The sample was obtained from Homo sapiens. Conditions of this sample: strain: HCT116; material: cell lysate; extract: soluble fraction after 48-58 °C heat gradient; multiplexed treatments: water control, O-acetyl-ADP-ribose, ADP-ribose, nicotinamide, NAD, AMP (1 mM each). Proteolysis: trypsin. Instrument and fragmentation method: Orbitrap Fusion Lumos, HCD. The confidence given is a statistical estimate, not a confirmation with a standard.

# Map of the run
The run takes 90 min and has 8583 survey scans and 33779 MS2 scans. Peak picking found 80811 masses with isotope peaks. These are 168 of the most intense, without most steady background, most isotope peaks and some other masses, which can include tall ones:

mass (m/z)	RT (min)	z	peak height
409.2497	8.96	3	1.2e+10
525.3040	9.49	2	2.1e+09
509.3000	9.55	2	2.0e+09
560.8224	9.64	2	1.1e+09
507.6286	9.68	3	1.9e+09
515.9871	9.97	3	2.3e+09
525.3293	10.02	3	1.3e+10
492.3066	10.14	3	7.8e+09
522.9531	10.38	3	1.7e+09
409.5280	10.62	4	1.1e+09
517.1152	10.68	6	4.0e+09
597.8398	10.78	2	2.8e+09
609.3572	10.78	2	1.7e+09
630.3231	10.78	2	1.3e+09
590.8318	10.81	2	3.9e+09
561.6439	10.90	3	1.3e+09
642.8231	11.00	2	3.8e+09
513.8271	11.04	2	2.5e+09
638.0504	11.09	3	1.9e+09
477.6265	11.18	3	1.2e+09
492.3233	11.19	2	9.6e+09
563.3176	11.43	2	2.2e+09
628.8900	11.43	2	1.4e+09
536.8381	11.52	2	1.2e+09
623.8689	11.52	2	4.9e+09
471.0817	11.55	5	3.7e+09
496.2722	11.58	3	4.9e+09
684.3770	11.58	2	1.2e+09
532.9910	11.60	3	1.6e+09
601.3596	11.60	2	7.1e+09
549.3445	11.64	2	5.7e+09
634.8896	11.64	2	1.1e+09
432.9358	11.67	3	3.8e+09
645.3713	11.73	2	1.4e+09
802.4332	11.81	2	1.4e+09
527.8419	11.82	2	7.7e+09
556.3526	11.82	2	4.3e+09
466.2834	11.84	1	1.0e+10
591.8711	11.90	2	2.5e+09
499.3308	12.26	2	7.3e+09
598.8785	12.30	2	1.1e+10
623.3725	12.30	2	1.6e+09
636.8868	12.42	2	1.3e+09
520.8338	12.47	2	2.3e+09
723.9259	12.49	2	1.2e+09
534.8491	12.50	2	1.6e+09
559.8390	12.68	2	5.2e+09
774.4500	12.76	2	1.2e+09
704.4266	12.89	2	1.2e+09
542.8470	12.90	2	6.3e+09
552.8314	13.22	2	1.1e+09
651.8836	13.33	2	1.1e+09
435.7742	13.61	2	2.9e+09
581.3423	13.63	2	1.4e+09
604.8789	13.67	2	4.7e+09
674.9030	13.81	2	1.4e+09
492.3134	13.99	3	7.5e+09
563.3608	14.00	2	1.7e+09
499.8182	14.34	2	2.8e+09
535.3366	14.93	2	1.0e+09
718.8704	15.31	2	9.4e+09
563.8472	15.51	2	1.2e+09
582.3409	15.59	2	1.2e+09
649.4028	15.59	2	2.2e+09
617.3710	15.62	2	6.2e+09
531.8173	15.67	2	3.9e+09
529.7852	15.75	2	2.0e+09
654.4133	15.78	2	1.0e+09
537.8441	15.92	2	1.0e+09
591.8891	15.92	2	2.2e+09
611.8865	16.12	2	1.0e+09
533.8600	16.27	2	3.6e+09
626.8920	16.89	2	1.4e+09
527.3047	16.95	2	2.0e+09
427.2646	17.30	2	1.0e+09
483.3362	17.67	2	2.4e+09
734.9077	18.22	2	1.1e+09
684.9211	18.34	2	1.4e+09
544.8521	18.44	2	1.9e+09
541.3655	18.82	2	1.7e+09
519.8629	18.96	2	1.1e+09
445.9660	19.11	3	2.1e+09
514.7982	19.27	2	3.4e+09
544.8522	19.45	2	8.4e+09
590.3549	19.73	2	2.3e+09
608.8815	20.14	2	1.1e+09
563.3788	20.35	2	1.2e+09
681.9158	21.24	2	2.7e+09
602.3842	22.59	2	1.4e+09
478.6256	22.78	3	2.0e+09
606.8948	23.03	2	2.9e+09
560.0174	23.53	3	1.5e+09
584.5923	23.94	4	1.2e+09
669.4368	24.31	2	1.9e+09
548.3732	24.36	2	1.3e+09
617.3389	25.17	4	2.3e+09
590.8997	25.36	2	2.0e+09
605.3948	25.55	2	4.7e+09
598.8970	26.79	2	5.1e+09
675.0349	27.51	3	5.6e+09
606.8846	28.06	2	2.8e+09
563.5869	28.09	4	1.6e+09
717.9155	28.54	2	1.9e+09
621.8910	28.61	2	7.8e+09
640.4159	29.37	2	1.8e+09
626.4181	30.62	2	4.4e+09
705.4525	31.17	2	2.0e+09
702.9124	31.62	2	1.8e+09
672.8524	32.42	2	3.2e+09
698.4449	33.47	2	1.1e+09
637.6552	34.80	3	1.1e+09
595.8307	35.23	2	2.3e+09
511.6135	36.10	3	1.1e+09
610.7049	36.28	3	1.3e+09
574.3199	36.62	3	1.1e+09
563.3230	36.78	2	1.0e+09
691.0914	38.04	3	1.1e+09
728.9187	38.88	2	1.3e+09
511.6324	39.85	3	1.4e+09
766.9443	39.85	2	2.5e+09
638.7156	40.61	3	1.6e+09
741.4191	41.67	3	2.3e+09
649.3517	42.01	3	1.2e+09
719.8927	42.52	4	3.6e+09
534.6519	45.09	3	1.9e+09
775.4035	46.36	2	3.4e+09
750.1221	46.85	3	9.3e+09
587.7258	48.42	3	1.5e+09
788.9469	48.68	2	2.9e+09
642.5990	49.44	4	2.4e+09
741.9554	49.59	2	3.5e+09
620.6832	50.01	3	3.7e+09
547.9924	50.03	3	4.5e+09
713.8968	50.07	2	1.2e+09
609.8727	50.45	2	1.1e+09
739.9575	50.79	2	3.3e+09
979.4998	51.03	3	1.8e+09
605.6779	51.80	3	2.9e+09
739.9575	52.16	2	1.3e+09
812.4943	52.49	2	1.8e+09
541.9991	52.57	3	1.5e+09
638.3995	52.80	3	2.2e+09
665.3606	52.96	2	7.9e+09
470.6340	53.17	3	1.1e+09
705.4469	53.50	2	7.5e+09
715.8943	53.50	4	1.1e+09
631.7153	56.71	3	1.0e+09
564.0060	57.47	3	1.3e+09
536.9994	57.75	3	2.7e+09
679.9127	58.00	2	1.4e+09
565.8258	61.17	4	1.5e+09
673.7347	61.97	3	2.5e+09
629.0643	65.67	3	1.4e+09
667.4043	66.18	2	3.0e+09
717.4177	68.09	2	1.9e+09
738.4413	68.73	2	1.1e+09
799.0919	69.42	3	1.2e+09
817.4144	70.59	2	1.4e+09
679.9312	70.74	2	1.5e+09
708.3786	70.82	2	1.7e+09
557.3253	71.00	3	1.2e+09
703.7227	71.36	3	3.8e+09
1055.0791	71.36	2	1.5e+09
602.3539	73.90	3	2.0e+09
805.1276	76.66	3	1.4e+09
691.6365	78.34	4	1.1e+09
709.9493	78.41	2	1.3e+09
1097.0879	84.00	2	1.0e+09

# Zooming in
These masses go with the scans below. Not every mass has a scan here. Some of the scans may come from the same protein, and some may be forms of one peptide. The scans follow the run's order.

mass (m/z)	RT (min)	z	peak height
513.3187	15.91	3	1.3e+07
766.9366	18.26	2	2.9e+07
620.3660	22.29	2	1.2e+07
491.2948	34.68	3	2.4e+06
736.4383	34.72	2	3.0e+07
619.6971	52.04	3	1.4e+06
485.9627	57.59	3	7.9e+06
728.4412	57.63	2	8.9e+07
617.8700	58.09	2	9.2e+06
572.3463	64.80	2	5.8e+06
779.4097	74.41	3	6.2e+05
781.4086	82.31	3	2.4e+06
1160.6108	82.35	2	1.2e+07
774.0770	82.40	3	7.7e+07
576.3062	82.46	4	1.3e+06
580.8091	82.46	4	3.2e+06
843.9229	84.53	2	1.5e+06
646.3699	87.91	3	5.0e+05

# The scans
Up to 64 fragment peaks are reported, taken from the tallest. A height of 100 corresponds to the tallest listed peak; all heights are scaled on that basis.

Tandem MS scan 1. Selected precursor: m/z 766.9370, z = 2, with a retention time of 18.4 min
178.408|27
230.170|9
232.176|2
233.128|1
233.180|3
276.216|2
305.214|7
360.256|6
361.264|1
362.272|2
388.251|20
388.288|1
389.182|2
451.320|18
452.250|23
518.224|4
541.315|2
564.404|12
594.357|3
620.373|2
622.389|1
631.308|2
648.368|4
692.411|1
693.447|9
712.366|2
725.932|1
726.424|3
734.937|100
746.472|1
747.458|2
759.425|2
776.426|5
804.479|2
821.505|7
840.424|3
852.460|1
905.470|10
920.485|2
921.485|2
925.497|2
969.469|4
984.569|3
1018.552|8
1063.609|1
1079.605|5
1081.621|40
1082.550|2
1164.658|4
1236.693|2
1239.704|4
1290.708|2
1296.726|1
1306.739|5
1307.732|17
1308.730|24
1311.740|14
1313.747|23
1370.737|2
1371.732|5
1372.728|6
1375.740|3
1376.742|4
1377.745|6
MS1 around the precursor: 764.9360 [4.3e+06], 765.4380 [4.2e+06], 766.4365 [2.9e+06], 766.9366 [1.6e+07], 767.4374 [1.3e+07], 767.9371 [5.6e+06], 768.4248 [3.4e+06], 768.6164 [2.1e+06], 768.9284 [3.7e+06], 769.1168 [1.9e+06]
Call: [TMTpro]-M[Oxidation]PYQEIK[TMTpro]
Est. probability: 0.99
Other contenders: n/a
Interpreted peaks: cleaved tag (305.21); internal-PYQ (389.18); y1+ (451.32); b1+ (452.25); internal-PYQE (518.22); y6++ (541.32); y2+ (564.40); internal-PYQEI (631.31); b3-CH4SO+ (648.37); y3+ (693.45); b3+ (712.37); prec-CH4SO++ (734.94); b4-CH4SO+ (776.43); y4-NH3+ (804.48); y4+ (821.51); b4+ (840.42); b5-CH4SO+ (905.47); b5+ (969.47); y5+ (984.57); b6-CH4SO+ (1018.55); y6-H2O+ (1063.61); y6+ (1081.62); b6+ (1082.55)

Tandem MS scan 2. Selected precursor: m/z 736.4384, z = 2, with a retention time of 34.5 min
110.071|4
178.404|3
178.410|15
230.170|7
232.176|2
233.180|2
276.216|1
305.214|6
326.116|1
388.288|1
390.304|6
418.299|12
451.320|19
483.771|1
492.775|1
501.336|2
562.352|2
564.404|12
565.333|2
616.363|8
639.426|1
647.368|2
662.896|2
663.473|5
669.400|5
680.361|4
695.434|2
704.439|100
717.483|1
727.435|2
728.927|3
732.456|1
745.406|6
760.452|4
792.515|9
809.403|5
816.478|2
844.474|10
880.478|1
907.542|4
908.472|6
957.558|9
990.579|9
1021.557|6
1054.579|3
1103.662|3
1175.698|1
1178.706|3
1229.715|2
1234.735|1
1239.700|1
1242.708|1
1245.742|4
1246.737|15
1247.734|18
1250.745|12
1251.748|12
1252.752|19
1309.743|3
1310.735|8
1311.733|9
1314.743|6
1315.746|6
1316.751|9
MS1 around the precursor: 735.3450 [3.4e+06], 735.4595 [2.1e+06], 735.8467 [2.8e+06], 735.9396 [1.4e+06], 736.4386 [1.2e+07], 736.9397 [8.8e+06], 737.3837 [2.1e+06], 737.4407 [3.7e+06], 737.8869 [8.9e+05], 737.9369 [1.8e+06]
Call: [TMTpro]-LM[Oxidation]DEVIK[TMTpro]
Est. probability: 0.99
Other contenders: n/a
Interpreted peaks: cleaved tag (305.21); a1+ (390.30); b1+ (418.30); y1+ (451.32); b2-CH4SO+ (501.34); y2+ (564.40); b2+ (565.33); b3-CH4SO+ (616.36); y3+ (663.47); b3+ (680.36); prec-CH4SO++ (704.44); prec-H2O++ (727.44); b4-CH4SO+ (745.41); y4+ (792.52); b4+ (809.40); b5-CH4SO+ (844.47); a5+ (880.48); y5+ (907.54); b5+ (908.47); b6-CH4SO+ (957.56); y6-CH4SO+ (990.58); b6+ (1021.56); y6+ (1054.58)

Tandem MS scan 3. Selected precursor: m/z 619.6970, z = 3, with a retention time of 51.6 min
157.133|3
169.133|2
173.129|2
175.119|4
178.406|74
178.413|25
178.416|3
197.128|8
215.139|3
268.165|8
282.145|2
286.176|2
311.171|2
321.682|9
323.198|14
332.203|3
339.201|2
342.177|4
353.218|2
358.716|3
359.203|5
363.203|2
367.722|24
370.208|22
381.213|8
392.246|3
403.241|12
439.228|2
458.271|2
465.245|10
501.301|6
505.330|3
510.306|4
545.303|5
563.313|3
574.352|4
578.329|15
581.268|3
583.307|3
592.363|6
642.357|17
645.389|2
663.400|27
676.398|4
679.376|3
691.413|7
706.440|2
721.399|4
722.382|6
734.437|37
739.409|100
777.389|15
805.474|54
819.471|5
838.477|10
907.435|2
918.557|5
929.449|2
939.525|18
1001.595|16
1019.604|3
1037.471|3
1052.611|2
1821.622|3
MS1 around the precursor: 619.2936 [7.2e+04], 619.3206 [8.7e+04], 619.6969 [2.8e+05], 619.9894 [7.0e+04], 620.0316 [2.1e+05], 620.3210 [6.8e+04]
Call: [TMTpro]-SLSAAAITVPPSVPSR
Est. probability: 0.99
Other contenders: n/a
Interpreted peaks: internal-VP-CO (169.13); y1+ (175.12); internal-VP (197.13); internal-IT (215.14); internal-AIT-H2O (268.17); internal-PPS (282.15); internal-AIT (286.18); y6++ (321.68); y3-NH3+ (342.18); y3+ (359.20); y7++ (370.21); internal-VPPS (381.21); b1+ (392.25); y4+ (458.27); b2+ (505.33); y5+ (545.30); b3-H2O+ (574.35); b3+ (592.36); y6+ (642.36); b4-H2O+ (645.39); b4+ (663.40); a5+ (706.44); y7-H2O+ (721.40); y7-NH3+ (722.38); b5+ (734.44); y7+ (739.41); b6+ (805.47); y8+ (838.48); b7+ (918.56); y9+ (939.53); b8-H2O+ (1001.60); b8+ (1019.60); y10+ (1052.61)

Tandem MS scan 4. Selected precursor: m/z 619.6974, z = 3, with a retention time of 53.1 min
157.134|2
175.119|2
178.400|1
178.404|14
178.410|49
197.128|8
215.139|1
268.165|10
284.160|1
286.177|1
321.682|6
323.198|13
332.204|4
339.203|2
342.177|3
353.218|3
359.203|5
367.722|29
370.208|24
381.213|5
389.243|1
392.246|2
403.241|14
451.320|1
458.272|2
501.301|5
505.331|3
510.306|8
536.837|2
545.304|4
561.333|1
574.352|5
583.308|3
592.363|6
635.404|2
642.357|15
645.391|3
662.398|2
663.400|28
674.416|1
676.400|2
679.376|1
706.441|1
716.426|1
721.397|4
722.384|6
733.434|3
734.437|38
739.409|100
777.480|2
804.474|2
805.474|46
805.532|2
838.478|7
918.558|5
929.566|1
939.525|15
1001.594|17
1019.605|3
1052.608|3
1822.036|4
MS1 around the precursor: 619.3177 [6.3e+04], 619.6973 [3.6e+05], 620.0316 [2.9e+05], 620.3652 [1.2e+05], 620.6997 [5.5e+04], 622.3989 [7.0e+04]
The same precursor as scan 3, but 2 min later. Recurring here: that scan's y5+, y6+, y6++, y7+, y7++, y8+, y9+ and y10+.
Call: [TMTpro]-SLSAAAITVPPSVPSR
Est. probability: 0.99
Other contenders: n/a
Interpreted peaks: y1+ (175.12); internal-VP (197.13); internal-IT (215.14); internal-AIT-H2O (268.17); internal-PSV (284.16); internal-AIT (286.18); y6++ (321.68); y3-NH3+ (342.18); y3+ (359.20); y7++ (370.21); internal-VPPS (381.21); b1+ (392.25); y4+ (458.27); b2+ (505.33); y5+ (545.30); b3-H2O+ (574.35); b3+ (592.36); a4+ (635.40); y6+ (642.36); b4-H2O+ (645.39); b4+ (663.40); a5+ (706.44); b5-H2O+ (716.43); y7-H2O+ (721.40); y7-NH3+ (722.38); b5+ (734.44); y7+ (739.41); a6+ (777.48); b6+ (805.47); y8+ (838.48); b7+ (918.56); y9+ (939.53); b8-H2O+ (1001.59); b8+ (1019.61); y10+ (1052.61)

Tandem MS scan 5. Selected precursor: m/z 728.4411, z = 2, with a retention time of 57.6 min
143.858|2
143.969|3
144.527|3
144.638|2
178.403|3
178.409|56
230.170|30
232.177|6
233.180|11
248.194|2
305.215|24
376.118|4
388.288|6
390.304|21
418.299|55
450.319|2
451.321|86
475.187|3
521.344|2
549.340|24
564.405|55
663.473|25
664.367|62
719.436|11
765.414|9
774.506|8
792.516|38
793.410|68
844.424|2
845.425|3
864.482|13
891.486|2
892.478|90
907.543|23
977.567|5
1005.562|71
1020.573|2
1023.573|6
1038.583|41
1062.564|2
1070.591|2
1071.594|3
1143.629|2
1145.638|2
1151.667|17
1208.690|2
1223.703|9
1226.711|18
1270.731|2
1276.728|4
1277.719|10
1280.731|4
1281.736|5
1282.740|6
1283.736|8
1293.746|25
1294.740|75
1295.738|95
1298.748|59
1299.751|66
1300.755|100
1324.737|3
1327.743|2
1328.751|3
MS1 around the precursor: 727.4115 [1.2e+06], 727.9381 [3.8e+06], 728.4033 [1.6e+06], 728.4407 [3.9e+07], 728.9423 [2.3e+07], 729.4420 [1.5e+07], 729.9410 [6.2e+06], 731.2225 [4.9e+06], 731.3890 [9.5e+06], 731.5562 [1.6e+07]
Relative to scan 2, the neutral mass is about 15.99 Da lighter. Recurring here: that scan's b1+, y1+, y2+, y3+, y4+ and y5+. Shifted by that mass: scan 2's b2+ to 549.34, b3+ to 664.37, b4+ to 793.41, b5+ to 892.48, b6+ to 1005.56.
Call: [TMTpro]-LMDEVIK[TMTpro]
Est. probability: 0.99
Other contenders: n/a
Interpreted peaks: cleaved tag (305.22); internal-MDE (376.12); a1+ (390.30); b1+ (418.30); y1+ (451.32); internal-MDEV (475.19); a2+ (521.34); b2+ (549.34); y2+ (564.41); y3+ (663.47); b3+ (664.37); prec-H2O++ (719.44); a4+ (765.41); y4-H2O+ (774.51); y4+ (792.52); b4+ (793.41); a5+ (864.48); b5+ (892.48); y5+ (907.54); a6+ (977.57); b6+ (1005.56); y6-H2O+ (1020.57); y6+ (1038.58)

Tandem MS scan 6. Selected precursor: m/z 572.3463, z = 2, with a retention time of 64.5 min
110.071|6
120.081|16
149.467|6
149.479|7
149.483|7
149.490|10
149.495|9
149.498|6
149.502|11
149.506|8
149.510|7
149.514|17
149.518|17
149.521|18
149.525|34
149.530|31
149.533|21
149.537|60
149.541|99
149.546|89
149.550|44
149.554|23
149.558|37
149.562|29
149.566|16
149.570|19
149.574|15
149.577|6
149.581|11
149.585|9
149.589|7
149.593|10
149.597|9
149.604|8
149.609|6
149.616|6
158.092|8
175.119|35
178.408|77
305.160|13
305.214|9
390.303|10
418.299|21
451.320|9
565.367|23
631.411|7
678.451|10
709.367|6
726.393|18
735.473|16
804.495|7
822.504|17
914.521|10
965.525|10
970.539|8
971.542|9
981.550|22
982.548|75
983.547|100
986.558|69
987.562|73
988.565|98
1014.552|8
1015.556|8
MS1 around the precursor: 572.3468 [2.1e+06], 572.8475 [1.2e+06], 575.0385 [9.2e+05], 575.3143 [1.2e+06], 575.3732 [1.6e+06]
Call: [TMTpro]-IFLGSFR
Est. probability: 0.85
Other contenders: something unlisted - 0.15
Interpreted peaks: immonium F (120.08); y1-NH3+ (158.09); y1+ (175.12); y2-NH3+ (305.16); cleaved tag (305.21); a1+ (390.30); b1+ (418.30); b2+ (565.37); b3+ (678.45); y6-NH3+ (709.37); y6+ (726.39); b4+ (735.47); b5-H2O+ (804.50); b5+ (822.50)

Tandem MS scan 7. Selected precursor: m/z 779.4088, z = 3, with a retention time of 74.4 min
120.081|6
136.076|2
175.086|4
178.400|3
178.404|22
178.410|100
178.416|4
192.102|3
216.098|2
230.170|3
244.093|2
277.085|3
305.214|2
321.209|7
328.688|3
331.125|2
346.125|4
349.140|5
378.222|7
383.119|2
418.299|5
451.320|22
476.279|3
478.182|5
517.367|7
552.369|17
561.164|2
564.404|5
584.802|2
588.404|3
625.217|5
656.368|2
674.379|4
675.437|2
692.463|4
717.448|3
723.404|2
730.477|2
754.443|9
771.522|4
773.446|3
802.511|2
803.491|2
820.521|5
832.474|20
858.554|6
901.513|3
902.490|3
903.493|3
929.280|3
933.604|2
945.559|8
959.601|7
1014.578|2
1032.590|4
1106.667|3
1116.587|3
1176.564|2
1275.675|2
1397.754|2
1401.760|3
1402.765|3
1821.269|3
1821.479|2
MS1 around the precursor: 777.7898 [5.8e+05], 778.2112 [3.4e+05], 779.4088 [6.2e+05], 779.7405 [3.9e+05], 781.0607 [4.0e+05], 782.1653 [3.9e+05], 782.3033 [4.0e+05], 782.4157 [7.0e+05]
Call: [TMTpro]-LVAEDLSQDC[Carbamidomethyl]FW[Oxidation]TK[TMTpro]
Est. probability: 0.90
Other contenders: n/a
Interpreted peaks: immonium F (120.08); cleaved tag (305.21); internal-SQD (331.13); b1+ (418.30); y1+ (451.32); b2+ (517.37); y2+ (552.37); b3+ (588.40); b4+ (717.45); y3+ (754.44); b5+ (832.47); y4+ (901.51); b6+ (945.56); b7-H2O+ (1014.58); b7+ (1032.59); y6+ (1176.56); b9+ (1275.68)

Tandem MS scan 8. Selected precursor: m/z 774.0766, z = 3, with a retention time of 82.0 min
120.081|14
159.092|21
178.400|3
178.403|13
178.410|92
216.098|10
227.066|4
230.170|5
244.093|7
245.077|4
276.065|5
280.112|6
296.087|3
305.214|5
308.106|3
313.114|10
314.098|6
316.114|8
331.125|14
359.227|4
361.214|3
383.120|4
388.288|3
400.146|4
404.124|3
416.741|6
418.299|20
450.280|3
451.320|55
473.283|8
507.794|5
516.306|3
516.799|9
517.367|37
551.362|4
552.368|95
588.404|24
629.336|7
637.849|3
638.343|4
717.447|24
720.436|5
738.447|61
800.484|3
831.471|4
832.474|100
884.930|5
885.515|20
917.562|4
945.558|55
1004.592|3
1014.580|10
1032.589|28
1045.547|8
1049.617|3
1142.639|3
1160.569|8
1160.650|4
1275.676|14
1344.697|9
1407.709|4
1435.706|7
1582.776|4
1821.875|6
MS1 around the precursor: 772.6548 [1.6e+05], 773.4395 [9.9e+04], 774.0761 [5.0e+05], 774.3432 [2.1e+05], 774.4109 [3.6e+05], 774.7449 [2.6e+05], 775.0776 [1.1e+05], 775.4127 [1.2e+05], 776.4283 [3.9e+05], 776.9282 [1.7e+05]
Against scan 7, this peptide measures about 16.00 Da lighter. Shared peaks include that scan's b3+, b4+, b5+, b6+, b7+, b9+, y1+ and y2+. Shifted by that mass: that scan's y3+ to 738.45, y4+ to 885.52, y6+ to 1160.57.
Call: [TMTpro]-LVAEDLSQDC[Carbamidomethyl]FWTK[TMTpro]
Est. probability: 0.99
Other contenders: n/a
Interpreted peaks: immonium F (120.08); immonium W (159.09); internal-SQ (216.10); internal-ED-H2O (227.07); internal-QD (244.09); internal-ED (245.08); internal-DC[Carbamidomethyl] (276.07); internal-C[Carbamidomethyl]F-CO (280.11); cleaved tag (305.21); internal-C[Carbamidomethyl]F (308.11); internal-SQD-H2O (313.11); internal-AED (316.11); internal-SQD (331.13); y3-NH3++ (361.21); internal-QDC[Carbamidomethyl] (404.12); b1+ (418.30); y1+ (451.32); b2+ (517.37); y2+ (552.37); b3+ (588.40); b4+ (717.45); y3-H2O+ (720.44); y3+ (738.45); b5+ (832.47); y4+ (885.52); a6+ (917.56); b6+ (945.56); a7+ (1004.59); b7-H2O+ (1014.58); b7+ (1032.59); y5+ (1045.55); b8-H2O+ (1142.64); y6+ (1160.57); b8+ (1160.65); b9+ (1275.68); a10+ (1407.71); b10+ (1435.71); b11+ (1582.78)

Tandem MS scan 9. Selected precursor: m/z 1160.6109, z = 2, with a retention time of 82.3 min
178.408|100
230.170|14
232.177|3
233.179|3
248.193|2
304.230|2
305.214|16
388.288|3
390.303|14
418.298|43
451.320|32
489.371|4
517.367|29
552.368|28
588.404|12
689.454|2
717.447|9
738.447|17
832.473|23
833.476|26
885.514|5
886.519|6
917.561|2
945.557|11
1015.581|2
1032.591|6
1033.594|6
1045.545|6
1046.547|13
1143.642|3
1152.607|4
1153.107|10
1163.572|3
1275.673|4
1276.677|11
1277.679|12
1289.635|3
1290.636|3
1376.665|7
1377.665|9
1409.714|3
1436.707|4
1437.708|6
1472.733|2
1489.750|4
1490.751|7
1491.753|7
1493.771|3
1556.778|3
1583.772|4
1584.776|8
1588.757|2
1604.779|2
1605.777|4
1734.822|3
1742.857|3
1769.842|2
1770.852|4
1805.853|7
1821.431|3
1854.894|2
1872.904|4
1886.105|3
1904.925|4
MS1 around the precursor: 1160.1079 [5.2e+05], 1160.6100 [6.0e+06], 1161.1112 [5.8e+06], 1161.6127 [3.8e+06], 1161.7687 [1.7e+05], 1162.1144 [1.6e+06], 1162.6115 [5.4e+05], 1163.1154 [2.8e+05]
Same neutral mass as scan 8, at another charge and at about the same time. The peaks in common include scan 8's b6+, b7+, b9+, y1+, y2+, y3+, y4+ and y5+.
Call: [TMTpro]-LVAEDLSQDC[Carbamidomethyl]FWTK[TMTpro]
Est. probability: 0.99
Other contenders: n/a
Interpreted peaks: cleaved tag (305.21); a1+ (390.30); b1+ (418.30); y1+ (451.32); a2+ (489.37); b2+ (517.37); y2+ (552.37); b3+ (588.40); a4+ (689.45); b4+ (717.45); y3+ (738.45); b5+ (832.47); y4+ (885.51); a6+ (917.56); b6+ (945.56); b7+ (1032.59); b7+ M+1 (1033.59); y5+ (1045.55); b9+ (1275.67)

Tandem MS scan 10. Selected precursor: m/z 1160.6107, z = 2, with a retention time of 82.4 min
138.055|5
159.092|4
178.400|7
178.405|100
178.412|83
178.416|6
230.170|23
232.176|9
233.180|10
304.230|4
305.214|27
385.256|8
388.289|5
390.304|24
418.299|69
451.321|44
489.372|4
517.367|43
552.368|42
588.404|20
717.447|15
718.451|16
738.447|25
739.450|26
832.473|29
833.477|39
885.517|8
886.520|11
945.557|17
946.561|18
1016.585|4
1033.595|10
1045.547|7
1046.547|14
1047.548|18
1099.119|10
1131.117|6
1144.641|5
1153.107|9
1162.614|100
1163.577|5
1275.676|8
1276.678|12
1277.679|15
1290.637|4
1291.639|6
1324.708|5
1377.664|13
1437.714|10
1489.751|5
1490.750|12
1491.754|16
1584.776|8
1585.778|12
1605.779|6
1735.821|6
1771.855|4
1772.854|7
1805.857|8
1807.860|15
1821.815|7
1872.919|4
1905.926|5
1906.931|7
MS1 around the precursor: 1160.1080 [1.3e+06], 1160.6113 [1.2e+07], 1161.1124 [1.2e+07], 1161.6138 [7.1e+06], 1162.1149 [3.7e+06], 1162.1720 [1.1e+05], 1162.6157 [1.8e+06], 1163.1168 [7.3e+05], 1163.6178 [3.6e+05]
The same precursor as scan 9 and at about the same time. The peaks in common include scan 9's b5+, b6+, b9+, y1+, y2+, y3+, y4+ and y5+.
Call: [TMTpro]-LVAEDLSQDC[Carbamidomethyl]FWTK[TMTpro]
Est. probability: 0.99
Other contenders: n/a
Interpreted peaks: immonium W (159.09); cleaved tag (305.21); a1+ (390.30); b1+ (418.30); y1+ (451.32); a2+ (489.37); b2+ (517.37); y2+ (552.37); b3+ (588.40); b4+ (717.45); y3+ (738.45); b5+ (832.47); y4+ (885.52); b6+ (945.56); b6+ M+1 (946.56); y5+ (1045.55); b9+ (1275.68); b9+ M+1 (1276.68); b9+ M+2 (1277.68); y10-H2O+ (1585.78)

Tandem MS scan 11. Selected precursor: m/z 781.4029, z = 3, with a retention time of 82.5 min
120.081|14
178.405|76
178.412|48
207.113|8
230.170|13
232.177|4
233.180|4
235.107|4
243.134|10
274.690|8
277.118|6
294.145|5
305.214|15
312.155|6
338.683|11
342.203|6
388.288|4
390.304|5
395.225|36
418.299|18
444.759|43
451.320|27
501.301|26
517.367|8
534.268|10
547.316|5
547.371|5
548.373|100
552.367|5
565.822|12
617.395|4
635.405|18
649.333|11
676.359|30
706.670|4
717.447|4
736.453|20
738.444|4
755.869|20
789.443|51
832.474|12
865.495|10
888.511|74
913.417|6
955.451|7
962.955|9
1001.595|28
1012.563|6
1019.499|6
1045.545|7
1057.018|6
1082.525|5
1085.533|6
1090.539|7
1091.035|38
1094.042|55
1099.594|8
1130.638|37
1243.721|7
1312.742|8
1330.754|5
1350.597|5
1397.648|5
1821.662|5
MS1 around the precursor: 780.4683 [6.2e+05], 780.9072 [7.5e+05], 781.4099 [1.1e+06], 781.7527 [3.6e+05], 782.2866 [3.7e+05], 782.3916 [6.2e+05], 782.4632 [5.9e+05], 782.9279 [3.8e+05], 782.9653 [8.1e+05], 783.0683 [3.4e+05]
Call: [TMTpro]-LVAEDLSQDC[Carbamidomethyl]FWTK[TMTpro], carrying a sodium ion in place of a proton (+21.982 Da) at an undetermined site
Est. probability: 0.40
Other contenders: something unlisted - 0.60
Interpreted peaks: immonium F (120.08); cleaved tag (305.21); a1+ (390.30); b1+ (418.30); y1+ (451.32); b2+ (517.37); y2+ (552.37); b4+ (717.45); y3+ (738.44); y9++ (755.87); b5+ (832.47); y12++ (913.42); y13++ (962.96); y5+ (1045.55); y8+ (1397.65)

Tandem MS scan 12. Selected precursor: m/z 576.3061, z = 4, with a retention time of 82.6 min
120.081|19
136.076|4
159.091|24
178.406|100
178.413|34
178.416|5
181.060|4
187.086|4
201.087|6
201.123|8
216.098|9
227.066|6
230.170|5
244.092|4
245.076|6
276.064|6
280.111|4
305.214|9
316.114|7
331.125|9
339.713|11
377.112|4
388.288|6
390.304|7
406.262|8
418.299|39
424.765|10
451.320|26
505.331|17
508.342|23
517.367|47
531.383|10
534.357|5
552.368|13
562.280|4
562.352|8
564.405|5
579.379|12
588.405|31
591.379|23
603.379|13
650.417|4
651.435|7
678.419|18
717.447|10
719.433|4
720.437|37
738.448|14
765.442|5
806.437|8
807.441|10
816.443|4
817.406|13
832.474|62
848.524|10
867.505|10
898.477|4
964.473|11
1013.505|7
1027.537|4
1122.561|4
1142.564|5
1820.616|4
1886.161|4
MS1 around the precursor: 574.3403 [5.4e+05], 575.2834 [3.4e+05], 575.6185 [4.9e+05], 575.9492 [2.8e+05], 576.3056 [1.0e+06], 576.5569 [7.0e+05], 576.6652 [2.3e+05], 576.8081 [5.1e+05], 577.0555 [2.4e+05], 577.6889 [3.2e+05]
Call: no peptide assigned

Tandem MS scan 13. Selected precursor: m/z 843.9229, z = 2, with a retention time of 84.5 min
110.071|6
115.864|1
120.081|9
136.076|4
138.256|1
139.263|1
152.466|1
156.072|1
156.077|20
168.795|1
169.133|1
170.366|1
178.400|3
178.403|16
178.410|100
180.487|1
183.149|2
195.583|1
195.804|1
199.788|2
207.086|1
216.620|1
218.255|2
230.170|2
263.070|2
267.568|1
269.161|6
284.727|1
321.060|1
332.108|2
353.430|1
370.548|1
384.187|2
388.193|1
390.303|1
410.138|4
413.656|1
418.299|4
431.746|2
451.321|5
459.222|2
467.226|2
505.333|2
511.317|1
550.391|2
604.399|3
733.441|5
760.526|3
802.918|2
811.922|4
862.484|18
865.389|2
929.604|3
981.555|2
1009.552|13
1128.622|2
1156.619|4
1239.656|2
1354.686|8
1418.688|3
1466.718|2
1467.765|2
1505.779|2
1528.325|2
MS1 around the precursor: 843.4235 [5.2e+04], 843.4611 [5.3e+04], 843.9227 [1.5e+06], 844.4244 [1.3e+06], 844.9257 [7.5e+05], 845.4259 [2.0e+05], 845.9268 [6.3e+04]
Call: [TMTpro]-LSVEEFFM[Oxidation]DLH
Est. probability: 0.99
Other contenders: n/a
Interpreted peaks: immonium H (110.07); immonium F (120.08); y1+ (156.08); y2+ (269.16); y3+ (384.19); a1+ (390.30); internal-FM[Oxidation]D (410.14); b1+ (418.30); y4-CH4SO+ (467.23); b2+ (505.33); b3+ (604.40); b4+ (733.44); prec-CH4SO++ (811.92); b5+ (862.48); a6+ (981.56); b6+ (1009.55); a7+ (1128.62); b7+ (1156.62); b8-CH4SO+ (1239.66); b9-CH4SO+ (1354.69); b9+ (1418.69); b10-CH4SO+ (1467.77)

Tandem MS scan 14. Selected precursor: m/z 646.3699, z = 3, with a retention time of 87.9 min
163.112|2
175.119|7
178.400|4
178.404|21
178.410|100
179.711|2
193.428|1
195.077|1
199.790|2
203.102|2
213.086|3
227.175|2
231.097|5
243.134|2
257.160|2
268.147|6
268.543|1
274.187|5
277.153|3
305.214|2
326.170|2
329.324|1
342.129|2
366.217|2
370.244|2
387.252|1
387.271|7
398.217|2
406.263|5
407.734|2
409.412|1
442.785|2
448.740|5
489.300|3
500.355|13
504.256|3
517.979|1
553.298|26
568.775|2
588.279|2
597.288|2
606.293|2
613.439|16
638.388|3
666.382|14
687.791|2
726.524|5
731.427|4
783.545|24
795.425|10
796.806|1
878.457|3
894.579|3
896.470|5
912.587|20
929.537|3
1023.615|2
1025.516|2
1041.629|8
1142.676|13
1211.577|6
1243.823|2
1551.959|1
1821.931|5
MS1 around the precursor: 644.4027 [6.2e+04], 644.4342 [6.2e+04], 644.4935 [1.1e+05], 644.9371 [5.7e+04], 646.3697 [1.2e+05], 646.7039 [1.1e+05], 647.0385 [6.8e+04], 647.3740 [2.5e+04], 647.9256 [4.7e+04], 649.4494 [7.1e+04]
Call: [TMTpro]-TM[Oxidation]LETEEGILLLVR
Est. probability: 0.99
Other contenders: n/a
Interpreted peaks: y1+ (175.12); internal-ET-CO (203.10); internal-ET-H2O (213.09); internal-IL (227.18); internal-ET (231.10); internal-LE (243.13); y2-NH3+ (257.16); y2+ (274.19); cleaved tag (305.21); y3-NH3+ (370.24); y3+ (387.27); b1+ (406.26); b2-CH4SO+ (489.30); y4+ (500.36); b2+ (553.30); y5+ (613.44); a3+ (638.39); b3+ (666.38); y6+ (726.52); b4-CH4SO+ (731.43); y7+ (783.55); b4+ (795.43); b5-H2O+ (878.46); y8-H2O+ (894.58); b5+ (896.47); y8+ (912.59); y9-H2O+ (1023.62); b6+ (1025.52); y9+ (1041.63); y10+ (1142.68); b8+ (1211.58)

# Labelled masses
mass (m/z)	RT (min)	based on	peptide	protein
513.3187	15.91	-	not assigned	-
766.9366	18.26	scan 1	[TMTpro]-M[Oxidation]PYQEIK[TMTpro]	DIAPH1
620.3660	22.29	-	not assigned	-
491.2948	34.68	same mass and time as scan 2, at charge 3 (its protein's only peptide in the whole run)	[TMTpro]-LM[Oxidation]DEVIK[TMTpro]	EXOSC8 (rests on one peptide)
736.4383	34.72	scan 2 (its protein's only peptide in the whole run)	[TMTpro]-LM[Oxidation]DEVIK[TMTpro]	EXOSC8 (rests on one peptide)
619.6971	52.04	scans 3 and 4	[TMTpro]-SLSAAAITVPPSVPSR	DIAPH1
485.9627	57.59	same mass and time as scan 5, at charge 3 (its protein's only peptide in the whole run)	[TMTpro]-LMDEVIK[TMTpro]	EXOSC8 (rests on one peptide)
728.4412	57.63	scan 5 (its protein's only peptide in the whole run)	[TMTpro]-LMDEVIK[TMTpro]	EXOSC8 (rests on one peptide)
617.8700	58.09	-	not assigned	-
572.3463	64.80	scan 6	[TMTpro]-IFLGSFR	DIAPH1
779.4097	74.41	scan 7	[TMTpro]-LVAEDLSQDC[Carbamidomethyl]FW[Oxidation]TK[TMTpro]	DIAPH1
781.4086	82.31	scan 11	[TMTpro]-LVAEDLSQDC[Carbamidomethyl]FWTK[TMTpro] and a sodium ion in place of a proton (+21.982 Da), position not fixed by the fragments (only a guess)	DIAPH1, if the peptide is right
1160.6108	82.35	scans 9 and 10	[TMTpro]-LVAEDLSQDC[Carbamidomethyl]FWTK[TMTpro]	DIAPH1
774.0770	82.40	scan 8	[TMTpro]-LVAEDLSQDC[Carbamidomethyl]FWTK[TMTpro]	DIAPH1
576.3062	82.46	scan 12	not assigned	-
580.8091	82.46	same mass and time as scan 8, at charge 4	[TMTpro]-LVAEDLSQDC[Carbamidomethyl]FWTK[TMTpro]	DIAPH1
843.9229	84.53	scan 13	[TMTpro]-LSVEEFFM[Oxidation]DLH	DIAPH1
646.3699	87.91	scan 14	[TMTpro]-TM[Oxidation]LETEEGILLLVR	DIAPH1

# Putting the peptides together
- Scans 1, 3, 4, 6, 7, 8, 9, 10, 13 and 14: 6 peptides of Protein diaphanous homolog 1 (DIAPH1, O60610). These scans cover residues 233-246, 564-579, 787-800, 862-875 and 1129-1139 of its 1272 residues. Scan 11 may belong here too.